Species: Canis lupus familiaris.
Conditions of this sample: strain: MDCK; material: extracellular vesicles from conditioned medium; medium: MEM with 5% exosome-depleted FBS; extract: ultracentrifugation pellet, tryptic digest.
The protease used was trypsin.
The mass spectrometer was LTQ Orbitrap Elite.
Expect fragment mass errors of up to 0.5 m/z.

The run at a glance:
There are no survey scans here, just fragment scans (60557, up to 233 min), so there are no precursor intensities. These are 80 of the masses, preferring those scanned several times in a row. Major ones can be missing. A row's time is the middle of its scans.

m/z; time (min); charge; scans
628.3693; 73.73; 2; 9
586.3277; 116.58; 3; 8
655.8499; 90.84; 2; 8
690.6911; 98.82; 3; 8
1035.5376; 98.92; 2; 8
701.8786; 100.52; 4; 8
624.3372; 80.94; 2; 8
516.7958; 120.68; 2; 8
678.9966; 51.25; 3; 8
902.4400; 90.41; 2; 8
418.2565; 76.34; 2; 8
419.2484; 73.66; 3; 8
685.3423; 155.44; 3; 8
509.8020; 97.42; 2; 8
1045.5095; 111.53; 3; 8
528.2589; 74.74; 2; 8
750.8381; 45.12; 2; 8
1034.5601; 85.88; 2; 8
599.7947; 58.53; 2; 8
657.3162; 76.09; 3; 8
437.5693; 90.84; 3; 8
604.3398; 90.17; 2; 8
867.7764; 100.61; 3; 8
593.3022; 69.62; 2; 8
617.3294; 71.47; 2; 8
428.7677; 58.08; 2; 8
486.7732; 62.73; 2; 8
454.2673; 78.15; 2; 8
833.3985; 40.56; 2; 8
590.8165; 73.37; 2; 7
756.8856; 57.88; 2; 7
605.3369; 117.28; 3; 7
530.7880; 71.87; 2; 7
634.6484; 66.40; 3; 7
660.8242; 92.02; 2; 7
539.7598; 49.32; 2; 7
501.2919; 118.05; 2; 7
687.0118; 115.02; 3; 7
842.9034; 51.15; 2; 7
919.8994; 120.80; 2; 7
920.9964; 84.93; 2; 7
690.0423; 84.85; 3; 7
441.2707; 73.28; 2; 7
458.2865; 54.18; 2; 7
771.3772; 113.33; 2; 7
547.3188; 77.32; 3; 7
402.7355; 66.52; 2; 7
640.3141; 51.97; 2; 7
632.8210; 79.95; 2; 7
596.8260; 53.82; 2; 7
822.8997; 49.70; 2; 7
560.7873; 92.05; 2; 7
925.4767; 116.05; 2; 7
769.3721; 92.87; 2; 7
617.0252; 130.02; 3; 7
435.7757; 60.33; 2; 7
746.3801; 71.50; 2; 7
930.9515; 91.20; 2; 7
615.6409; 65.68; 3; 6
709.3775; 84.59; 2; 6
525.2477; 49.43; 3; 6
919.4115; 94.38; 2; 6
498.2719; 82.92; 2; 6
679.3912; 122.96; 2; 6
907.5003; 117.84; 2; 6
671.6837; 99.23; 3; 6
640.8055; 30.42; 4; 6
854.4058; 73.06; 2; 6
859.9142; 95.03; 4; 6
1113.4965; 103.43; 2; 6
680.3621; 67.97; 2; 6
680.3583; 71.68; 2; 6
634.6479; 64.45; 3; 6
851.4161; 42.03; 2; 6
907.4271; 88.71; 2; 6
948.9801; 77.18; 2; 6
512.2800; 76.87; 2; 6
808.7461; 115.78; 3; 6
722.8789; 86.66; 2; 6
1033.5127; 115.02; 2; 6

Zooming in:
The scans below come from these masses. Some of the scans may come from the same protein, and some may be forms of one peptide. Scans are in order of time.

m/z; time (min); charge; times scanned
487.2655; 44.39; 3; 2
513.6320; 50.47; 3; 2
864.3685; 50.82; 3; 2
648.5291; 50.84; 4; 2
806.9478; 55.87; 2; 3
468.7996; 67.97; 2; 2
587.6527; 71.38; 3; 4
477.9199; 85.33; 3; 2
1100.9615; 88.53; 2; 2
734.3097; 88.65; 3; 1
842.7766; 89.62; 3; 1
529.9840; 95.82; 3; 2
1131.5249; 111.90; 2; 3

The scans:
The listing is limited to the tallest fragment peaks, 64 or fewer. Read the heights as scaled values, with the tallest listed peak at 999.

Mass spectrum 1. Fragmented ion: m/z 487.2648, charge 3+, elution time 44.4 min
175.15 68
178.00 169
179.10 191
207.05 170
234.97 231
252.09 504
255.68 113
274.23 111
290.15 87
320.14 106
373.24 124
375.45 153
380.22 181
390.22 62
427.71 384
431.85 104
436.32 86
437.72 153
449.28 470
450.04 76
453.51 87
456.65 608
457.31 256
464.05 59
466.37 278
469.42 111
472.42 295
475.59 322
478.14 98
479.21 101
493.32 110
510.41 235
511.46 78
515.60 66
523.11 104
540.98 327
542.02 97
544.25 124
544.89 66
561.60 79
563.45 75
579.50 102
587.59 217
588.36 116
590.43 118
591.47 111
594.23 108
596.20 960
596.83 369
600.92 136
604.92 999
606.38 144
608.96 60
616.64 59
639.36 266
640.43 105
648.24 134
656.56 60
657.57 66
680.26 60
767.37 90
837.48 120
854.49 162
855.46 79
Shortlist:
* GH[+57.0215]QLLSQEHVVR, probability 0.40
* [+57.0215]-GHQLLSQEHVVR, probability 0.35
These differ only in where the modification sits.
From: Agrin (AGRN, A0A8C0RWB1), if the peptide is right
What each peak is for the leading candidate:
175.15  y1
274.23  y2
373.24  y3
510.41  y4
255.68  y4++
639.36  y5
767.37  y6
854.49  y7
427.71  y7++
540.98  y9++
604.92  y10++
252.09  b2
380.22  b3
493.32  b4
606.38  b5
544.25  b9++
837.48  y7-NH3
475.59  b8++ or y8-H2O++
511.46  y4 isotope
640.43  y5 isotope
855.46  y7 isotope

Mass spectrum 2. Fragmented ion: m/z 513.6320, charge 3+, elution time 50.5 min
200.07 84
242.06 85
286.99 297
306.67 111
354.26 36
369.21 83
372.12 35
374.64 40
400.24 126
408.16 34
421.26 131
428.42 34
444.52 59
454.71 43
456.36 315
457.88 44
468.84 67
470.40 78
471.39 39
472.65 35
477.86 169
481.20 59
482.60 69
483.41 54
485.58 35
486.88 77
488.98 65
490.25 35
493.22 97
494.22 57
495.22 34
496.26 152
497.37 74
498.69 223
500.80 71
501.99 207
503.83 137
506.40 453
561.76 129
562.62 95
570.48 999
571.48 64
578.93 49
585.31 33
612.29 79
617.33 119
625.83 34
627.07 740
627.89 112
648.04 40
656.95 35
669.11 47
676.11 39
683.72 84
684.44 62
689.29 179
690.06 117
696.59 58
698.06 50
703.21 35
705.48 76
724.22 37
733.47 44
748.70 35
Shortlist:
* [+57.0215]-DNIQGITKPAIRR, probability 0.80
* D[+57.0215]NIQGITKPAIRR, probability 0.10
These differ only in where the modification sits.
From: Histone H4 (LOC119867697, A0A8C0TQ44)
What each peak is for the leading candidate:
612.29  y5
306.67  y5++
421.26  y7++
477.86  y8++
506.40  y9++
570.48  y10++
627.07  y11++
683.72  y12++
456.36  y12+++
286.99  b2
585.31  b5
503.83  b9-H2O++
372.12  a3
400.24  b7++ or b3

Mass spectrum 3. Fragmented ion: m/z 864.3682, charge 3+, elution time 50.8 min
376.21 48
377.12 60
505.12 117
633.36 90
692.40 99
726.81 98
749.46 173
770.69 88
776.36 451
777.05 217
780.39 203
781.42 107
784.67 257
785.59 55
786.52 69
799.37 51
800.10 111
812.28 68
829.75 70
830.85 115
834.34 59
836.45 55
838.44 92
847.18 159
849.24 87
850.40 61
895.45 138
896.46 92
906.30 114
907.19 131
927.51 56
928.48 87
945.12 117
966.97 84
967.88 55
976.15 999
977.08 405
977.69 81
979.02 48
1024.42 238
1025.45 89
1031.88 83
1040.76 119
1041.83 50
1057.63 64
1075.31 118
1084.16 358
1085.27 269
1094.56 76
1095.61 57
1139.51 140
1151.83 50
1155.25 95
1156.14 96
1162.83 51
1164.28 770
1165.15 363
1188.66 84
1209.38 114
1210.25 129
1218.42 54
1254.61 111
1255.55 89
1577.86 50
Shortlist:
* TYC[+57.0215]SEPEKVDKDDEDFQESNR, probability 0.99
From: Ceruloplasmin (CP, A0A8C0S5L9)
What each peak is:
376.21  y3
505.12  y4
633.36  y5
780.39  y6
895.45  y7
1024.42  y8
1139.51  y9
1254.61  y10
749.46  y12++
927.51  y15++
976.15  y16++
1040.76  y17++
1084.16  y18++
1164.28  y19++
776.36  y19+++
830.85  y20+++
1094.56  b9
726.81  b12++
784.67  b13++
906.30  b15++
966.97  y16-H2O++
1155.25  y19-H2O++
849.24  b7-H2O or b14++
1209.38  b20++ or b10
781.42  y6 isotope
896.46  y7 isotope
1025.45  y8 isotope
1095.61  b9 isotope
1255.55  y10 isotope

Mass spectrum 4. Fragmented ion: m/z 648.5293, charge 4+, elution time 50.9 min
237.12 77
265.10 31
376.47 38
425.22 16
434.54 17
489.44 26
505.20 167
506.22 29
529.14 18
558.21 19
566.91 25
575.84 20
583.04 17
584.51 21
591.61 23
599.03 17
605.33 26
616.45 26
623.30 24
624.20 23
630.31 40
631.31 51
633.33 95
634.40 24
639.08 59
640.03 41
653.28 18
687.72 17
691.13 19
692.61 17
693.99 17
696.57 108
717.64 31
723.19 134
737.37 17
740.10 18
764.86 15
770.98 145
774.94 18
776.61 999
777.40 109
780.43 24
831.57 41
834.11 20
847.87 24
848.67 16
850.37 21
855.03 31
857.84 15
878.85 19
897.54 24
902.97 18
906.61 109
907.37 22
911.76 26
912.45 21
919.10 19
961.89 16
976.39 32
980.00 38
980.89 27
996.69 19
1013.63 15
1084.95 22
The same neutral mass as scan 3, at another charge and at about the same time. Shared peaks include that scan's b15++, y4, y5, y6 and y19+++.
Shortlist:
* TYC[+57.0215]SEPEKVDKDDEDFQESNR, probability 0.99
From: Ceruloplasmin (CP, A0A8C0S5L9)
What each peak is:
505.20  y4
633.33  y5
780.43  y6
723.19  y18+++
776.61  y19+++
265.10  b2
605.33  b10++
906.61  b15++
980.00  b16++
696.57  b17+++
623.30  b5-H2O
237.12  a2
506.22  y4 isotope
634.40  y5 isotope

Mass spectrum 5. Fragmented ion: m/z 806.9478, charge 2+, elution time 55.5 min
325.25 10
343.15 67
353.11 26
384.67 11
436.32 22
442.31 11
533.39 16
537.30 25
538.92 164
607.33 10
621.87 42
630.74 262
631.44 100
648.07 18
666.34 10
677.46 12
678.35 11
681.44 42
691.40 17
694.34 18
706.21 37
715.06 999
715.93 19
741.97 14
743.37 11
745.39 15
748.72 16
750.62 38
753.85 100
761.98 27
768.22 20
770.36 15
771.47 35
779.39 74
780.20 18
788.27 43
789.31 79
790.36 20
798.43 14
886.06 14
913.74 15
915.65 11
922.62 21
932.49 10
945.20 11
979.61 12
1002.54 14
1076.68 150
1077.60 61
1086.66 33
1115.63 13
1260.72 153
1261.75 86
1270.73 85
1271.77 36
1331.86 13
Shortlist:
* LAPAPSPGPGSPAAVPAR, probability 0.99
From: N-acylglucosamine 2-epimerase (RENBP, A0A8C0Z2M0)
What each peak is:
343.15  y3
681.44  y7
768.22  y8
922.62  y10
1076.68  y12
538.92  y12++
1260.72  y14
630.74  y14++
715.06  y16++
353.11  b4
537.30  b6
788.27  b9
1270.73  b15
621.87  y14-H2O++
771.47  b9-NH3
1077.60  y12 isotope
1261.75  y14 isotope
1271.77  b15 isotope

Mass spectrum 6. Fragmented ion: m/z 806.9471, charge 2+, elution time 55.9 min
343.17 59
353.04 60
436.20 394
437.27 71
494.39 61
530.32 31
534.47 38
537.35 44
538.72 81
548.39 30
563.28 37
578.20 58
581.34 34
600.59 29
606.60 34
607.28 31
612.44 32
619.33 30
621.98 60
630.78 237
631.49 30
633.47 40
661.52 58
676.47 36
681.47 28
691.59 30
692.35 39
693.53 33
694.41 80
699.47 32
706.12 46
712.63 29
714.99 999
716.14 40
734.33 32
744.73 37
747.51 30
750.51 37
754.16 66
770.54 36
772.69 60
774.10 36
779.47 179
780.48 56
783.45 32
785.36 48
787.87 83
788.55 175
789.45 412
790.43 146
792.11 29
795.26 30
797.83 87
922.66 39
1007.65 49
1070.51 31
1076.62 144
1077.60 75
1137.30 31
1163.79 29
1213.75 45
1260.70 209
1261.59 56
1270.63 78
The same precursor as scan 5 and at about the same time. Recurring here: that scan's y3, y7, y10, y12, y12++, y14, y14++ and y16++.
Shortlist:
* LAPAPSPGPGSPAAVPAR, probability 0.99
From: N-acylglucosamine 2-epimerase (RENBP, A0A8C0Z2M0)
What each peak is:
343.17  y3
681.47  y7
922.66  y10
1076.62  y12
538.72  y12++
1260.70  y14
630.78  y14++
714.99  y16++
537.35  b6
788.55  b9
1270.63  b15
797.83  prec-H2O++
1077.60  y12 isotope
1261.59  y14 isotope

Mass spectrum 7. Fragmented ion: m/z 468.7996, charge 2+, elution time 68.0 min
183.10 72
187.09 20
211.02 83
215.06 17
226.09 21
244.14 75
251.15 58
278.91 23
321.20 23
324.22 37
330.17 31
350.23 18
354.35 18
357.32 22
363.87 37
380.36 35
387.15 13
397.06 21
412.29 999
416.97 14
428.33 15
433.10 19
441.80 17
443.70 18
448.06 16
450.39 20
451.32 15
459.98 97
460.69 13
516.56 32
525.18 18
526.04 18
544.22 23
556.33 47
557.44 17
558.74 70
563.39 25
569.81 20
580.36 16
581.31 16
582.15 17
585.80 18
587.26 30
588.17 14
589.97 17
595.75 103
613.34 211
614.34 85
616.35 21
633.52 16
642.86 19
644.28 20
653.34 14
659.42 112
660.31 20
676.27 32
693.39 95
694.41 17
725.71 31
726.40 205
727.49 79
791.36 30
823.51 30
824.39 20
Shortlist:
* LPIGQALPK, probability 0.99
From: Agrin (AGRN, A0A8C0RWB1)
What each peak is:
244.14  y2
357.32  y3
556.33  y5
613.34  y6
726.40  y7
363.87  y7++
823.51  y8
412.29  y8++
211.02  b2
324.22  b3
693.39  b7
226.09  y2-H2O
563.39  b6-NH3
183.10  a2
459.98  prec-H2O++
557.44  y5 isotope
614.34  y6 isotope
694.41  b7 isotope
727.49  y7 isotope
824.39  y8 isotope

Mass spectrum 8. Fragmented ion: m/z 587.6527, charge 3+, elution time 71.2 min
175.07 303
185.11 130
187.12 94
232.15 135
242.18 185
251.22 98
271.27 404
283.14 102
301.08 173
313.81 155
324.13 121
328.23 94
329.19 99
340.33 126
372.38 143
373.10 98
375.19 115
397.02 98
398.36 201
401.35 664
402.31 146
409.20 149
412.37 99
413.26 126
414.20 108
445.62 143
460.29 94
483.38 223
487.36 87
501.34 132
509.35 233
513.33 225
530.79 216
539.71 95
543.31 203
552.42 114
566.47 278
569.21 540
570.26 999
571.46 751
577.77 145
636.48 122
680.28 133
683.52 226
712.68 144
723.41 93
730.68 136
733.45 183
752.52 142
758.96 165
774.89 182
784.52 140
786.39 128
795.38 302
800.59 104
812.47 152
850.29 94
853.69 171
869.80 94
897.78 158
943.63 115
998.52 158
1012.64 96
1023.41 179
Shortlist:
* ENREEHLGILGPQLR, probability 0.99
From: Ceruloplasmin (CP, A0A8C0S5L9)
What each peak is:
175.07  y1
513.33  y4
570.26  y5
683.52  y6
853.69  y8
795.38  b6
483.38  b8++
539.71  b9++
271.27  y2-NH3
552.42  y10++ or y5-H2O

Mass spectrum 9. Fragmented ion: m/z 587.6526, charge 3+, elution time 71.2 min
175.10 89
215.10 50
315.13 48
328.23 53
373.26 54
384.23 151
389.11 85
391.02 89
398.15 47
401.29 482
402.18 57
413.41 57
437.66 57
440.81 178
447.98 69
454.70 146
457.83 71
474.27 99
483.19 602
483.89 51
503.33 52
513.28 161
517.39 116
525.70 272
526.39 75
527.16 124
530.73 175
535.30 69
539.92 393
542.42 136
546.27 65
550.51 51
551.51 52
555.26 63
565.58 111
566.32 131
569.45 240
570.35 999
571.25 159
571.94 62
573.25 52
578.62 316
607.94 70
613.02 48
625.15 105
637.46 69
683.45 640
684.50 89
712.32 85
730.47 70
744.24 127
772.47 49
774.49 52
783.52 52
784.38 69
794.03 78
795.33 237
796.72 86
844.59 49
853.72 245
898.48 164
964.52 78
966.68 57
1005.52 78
The same precursor as scan 8 and at about the same time. Shared peaks include scan 8's b6, b8++, b9++, y1, y4, y5 and y6.
Shortlist:
* ENREEHLGILGPQLR, probability 0.99
From: Ceruloplasmin (CP, A0A8C0S5L9)
What each peak is:
175.10  y1
513.28  y4
570.35  y5
683.45  y6
966.68  y9
483.89  y9++
795.33  b6
483.19  b8++
539.92  b9++
625.15  b11++
794.03  b14++
474.27  b8-H2O++
530.73  b9-H2O++
454.70  b7++ or y12+++
571.25  y5 isotope
684.50  y6 isotope

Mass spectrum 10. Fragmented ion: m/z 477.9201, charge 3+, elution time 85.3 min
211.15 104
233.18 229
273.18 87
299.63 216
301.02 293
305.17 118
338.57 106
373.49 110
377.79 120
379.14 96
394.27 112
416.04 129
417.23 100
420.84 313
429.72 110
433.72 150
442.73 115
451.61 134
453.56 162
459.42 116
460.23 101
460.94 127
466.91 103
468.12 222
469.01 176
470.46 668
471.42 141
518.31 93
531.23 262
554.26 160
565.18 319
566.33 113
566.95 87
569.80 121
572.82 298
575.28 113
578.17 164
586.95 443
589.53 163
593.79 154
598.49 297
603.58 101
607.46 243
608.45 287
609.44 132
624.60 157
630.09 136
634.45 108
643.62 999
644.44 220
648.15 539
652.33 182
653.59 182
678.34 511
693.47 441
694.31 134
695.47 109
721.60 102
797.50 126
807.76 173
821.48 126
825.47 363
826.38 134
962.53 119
Shortlist:
* HYTEFFHPILK, probability 0.99
From: Ceruloplasmin (CP, A0A8C0S5L9)
What each peak is:
373.49  y3
470.46  y4
607.46  y5
377.79  y6++
451.61  y7++
648.15  y10++
531.23  b4
678.34  b5
825.47  b6
962.53  b7
586.95  b9++
643.62  b10++
273.18  a2
471.42  y4 isotope
826.38  b6 isotope

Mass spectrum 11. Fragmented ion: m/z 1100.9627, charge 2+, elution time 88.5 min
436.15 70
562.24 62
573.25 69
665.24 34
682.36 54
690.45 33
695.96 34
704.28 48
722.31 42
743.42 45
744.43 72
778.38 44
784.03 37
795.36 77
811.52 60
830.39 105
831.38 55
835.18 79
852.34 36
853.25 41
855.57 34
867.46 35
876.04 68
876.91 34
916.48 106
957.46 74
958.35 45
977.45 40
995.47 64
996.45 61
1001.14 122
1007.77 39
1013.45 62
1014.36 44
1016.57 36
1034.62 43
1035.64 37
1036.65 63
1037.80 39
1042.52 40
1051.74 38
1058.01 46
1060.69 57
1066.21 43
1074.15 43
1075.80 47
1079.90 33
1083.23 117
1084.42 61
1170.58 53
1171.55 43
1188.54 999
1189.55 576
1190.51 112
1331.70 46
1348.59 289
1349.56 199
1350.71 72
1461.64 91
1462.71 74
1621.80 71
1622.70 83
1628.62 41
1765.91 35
Shortlist:
* EASYEC[+57.0215]LC[+57.0215]PGGFSGLHC[+57.0215]EK, probability 0.99
From: Agrin (AGRN, A0A8C0RWB1)
What each peak is:
436.15  y3
573.25  y4
743.42  y6
830.39  y7
977.45  y8
1034.62  y9
1188.54  y11
1348.59  y12
1461.64  y13
1621.80  y14
811.52  y14++
876.04  y15++
957.46  y16++
1001.14  y17++
853.25  b7
1013.45  b8
1628.62  b15
1170.58  y11-H2O
562.24  b5-H2O
995.47  b8-H2O
831.38  y7 isotope
1014.36  b8 isotope
1189.55  y11 isotope
1349.56  y12 isotope
1462.71  y13 isotope
1622.70  y14 isotope

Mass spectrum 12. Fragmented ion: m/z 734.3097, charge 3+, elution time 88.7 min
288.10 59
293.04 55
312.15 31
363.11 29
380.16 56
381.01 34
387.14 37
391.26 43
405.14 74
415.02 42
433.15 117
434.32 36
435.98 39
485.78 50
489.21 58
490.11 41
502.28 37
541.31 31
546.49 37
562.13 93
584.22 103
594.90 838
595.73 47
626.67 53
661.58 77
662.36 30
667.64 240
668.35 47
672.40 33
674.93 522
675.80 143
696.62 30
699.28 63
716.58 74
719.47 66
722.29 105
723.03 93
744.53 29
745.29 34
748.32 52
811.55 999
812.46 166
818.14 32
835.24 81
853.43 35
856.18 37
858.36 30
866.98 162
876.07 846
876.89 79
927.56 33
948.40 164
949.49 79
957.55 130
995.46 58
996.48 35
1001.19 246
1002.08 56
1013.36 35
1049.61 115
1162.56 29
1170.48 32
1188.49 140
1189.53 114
The same neutral mass as scan 11, in a different charge state and at about the same time. The peaks in common include scan 11's b7, b8, y11, y14++, y15++, y16++ and y17++.
Shortlist:
* EASYEC[+57.0215]LC[+57.0215]PGGFSGLHC[+57.0215]EK, probability 0.99
From: Agrin (AGRN, A0A8C0RWB1)
What each peak is:
1188.49  y11
594.90  y11++
674.93  y12++
811.55  y14++
876.07  y15++
957.55  y16++
1001.19  y17++
667.64  y17+++
288.10  b3
853.43  b7
1013.36  b8
584.22  b10++
668.35  y5-H2O
866.98  y15-H2O++
948.40  y16-H2O++
433.15  b4-H2O
562.13  b5-H2O
835.24  b7-H2O
722.29  b6-H2O or y13-H2O++
434.32  b4-H2O isotope
1189.53  y11 isotope

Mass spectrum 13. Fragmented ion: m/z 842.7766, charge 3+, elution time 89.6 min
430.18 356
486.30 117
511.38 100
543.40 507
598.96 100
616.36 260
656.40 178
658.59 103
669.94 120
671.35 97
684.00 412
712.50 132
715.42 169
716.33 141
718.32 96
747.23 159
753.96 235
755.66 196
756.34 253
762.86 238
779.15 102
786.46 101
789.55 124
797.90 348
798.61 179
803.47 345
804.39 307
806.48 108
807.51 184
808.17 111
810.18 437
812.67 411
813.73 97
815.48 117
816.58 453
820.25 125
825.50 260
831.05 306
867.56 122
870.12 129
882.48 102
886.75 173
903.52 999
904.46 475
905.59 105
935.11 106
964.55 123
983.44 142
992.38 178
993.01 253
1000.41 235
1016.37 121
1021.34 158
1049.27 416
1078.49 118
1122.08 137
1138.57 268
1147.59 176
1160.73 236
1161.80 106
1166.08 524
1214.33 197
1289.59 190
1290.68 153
Shortlist:
* VPSSDLRPGGATVEGSLSTGDLPVSK, probability 0.99
From: Uncharacterized protein (A0A8I3PJM3)
What each peak is:
430.18  y4
543.40  y5
658.59  y6
715.42  y7
816.58  y8
903.52  y9
1160.73  y12
1289.59  y13
886.75  y19++
964.55  y20++
1021.34  y21++
1078.49  y22++
1122.08  y23++
1166.08  y24++
1214.33  y25++
486.30  b5
1138.57  b12
684.00  b14++
712.50  b15++
812.67  b17++
935.11  b20++
992.38  b21++
1049.27  b22++
803.47  b17-H2O++
904.46  y9 isotope
1161.80  y12 isotope
1290.68  y13 isotope

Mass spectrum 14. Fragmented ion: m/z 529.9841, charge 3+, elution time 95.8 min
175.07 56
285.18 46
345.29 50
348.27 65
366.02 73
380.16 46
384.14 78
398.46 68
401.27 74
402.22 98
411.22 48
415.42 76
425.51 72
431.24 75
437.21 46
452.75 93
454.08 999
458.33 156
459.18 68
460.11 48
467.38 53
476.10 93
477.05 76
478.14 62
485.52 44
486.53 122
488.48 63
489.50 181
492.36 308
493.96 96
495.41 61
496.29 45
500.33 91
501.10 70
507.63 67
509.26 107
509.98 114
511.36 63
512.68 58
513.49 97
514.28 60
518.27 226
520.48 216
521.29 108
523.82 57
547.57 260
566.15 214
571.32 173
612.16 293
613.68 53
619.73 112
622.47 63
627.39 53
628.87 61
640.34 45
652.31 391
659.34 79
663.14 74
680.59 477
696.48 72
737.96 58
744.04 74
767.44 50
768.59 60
Shortlist:
* IDHEGRLPVLLLGR, probability 0.99
From: Serine protease HTRA1 (HTRA1, A0A8C0RQ32)
What each peak is:
175.07  y1
345.29  y3
458.33  y4
571.32  y5
767.44  y7
547.57  y10++
612.16  y11++
680.59  y12++
454.08  y12+++
737.96  y13++
492.36  y13+++
509.26  b9++
566.15  b10++
652.31  y6-H2O
500.33  b9-H2O++

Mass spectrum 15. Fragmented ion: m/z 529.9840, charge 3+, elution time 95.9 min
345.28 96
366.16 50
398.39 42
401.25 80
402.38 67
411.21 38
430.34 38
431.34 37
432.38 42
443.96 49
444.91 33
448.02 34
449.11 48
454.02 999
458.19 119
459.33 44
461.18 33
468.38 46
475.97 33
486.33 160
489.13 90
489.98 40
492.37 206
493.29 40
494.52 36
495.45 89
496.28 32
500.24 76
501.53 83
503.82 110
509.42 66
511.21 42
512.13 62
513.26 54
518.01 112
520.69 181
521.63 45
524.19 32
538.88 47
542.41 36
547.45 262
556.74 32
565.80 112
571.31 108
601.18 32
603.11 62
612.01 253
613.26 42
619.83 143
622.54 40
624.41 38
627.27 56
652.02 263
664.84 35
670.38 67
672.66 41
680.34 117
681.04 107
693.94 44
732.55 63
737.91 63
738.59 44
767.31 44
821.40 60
Same precursor as scan 14 and at about the same time. The peaks in common include that scan's y3, y4, y5, y10++, y11++, y12++, y12+++ and y13+++.
Shortlist:
* IDHEGRLPVLLLGR, probability 0.99
From: Serine protease HTRA1 (HTRA1, A0A8C0RQ32)
What each peak is:
345.28  y3
458.19  y4
571.31  y5
670.38  y6
547.45  y10++
612.01  y11++
680.34  y12++
454.02  y12+++
492.37  y13+++
366.16  b3
821.40  b7
565.80  b10++
459.33  y4 isotope

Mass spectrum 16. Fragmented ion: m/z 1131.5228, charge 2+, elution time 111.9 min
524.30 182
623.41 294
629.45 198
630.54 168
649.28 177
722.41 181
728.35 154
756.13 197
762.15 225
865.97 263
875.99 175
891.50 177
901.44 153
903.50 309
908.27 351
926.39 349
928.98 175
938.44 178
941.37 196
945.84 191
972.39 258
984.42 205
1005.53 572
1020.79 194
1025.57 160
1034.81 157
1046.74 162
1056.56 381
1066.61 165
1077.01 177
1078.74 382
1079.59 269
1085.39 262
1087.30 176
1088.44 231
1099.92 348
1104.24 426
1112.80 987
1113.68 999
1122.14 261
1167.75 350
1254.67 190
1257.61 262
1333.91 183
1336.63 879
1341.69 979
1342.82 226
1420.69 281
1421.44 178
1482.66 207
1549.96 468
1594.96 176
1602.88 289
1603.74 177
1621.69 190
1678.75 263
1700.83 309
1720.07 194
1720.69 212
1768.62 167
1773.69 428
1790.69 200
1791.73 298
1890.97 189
Shortlist:
* DGQAVLENVSEDGGELSGC[+57.0215]LGR, probability 0.90
From: N-acylglucosamine 2-epimerase (RENBP, A0A8C0Z2M0)
What each peak is:
649.28  y6
891.50  y8
1005.53  y10
1336.63  y13
1549.96  y15
1678.75  y16
1791.73  y17
1890.97  y18
926.39  b9
1257.61  b12
1700.83  b17
1482.66  b15-H2O

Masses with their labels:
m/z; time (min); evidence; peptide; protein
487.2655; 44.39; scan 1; GH[+57.0215]QLLSQEHVVR (only a guess); AGRN, if the peptide is right
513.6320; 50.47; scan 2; [+57.0215]-DNIQGITKPAIRR (site uncertain); Histone H4 (A0A8C0TQ44)
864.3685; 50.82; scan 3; TYC[+57.0215]SEPEKVDKDDEDFQESNR; Ceruloplasmin (A0A8C0S5L9)
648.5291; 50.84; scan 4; TYC[+57.0215]SEPEKVDKDDEDFQESNR; Ceruloplasmin (A0A8C0S5L9)
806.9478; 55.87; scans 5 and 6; LAPAPSPGPGSPAAVPAR; RENBP
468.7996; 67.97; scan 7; LPIGQALPK; AGRN
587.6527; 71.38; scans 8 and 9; ENREEHLGILGPQLR; Ceruloplasmin (A0A8C0S5L9)
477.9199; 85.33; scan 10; HYTEFFHPILK; Ceruloplasmin (A0A8C0S5L9)
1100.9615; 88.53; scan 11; EASYEC[+57.0215]LC[+57.0215]PGGFSGLHC[+57.0215]EK; AGRN
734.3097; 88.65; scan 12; EASYEC[+57.0215]LC[+57.0215]PGGFSGLHC[+57.0215]EK; AGRN
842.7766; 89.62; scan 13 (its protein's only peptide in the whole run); VPSSDLRPGGATVEGSLSTGDLPVSK; Uncharacterized protein (A0A8I3PJM3) (rests on one peptide)
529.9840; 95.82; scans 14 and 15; IDHEGRLPVLLLGR; HTRA1
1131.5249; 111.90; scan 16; DGQAVLENVSEDGGELSGC[+57.0215]LGR; RENBP

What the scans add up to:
- Scans 3, 4, 8, 9 and 10: 3 peptides of Ceruloplasmin (CP, A0A8C0S5L9). These scans cover residues 238-258, 799-813 and 903-913 of its 1094 residues.
- Scans 5, 6 and 16: 2 peptides of N-acylglucosamine 2-epimerase (RENBP, A0A8C0Z2M0). These scans cover residues 231-252 and 411-428 of its 432 residues.
- Scans 7, 11 and 12: 2 peptides of Agrin (AGRN, A0A8C0RWB1). These scans cover residues 1856-1874 and 2019-2027 of its 2065 residues. Scan 1 may belong here too.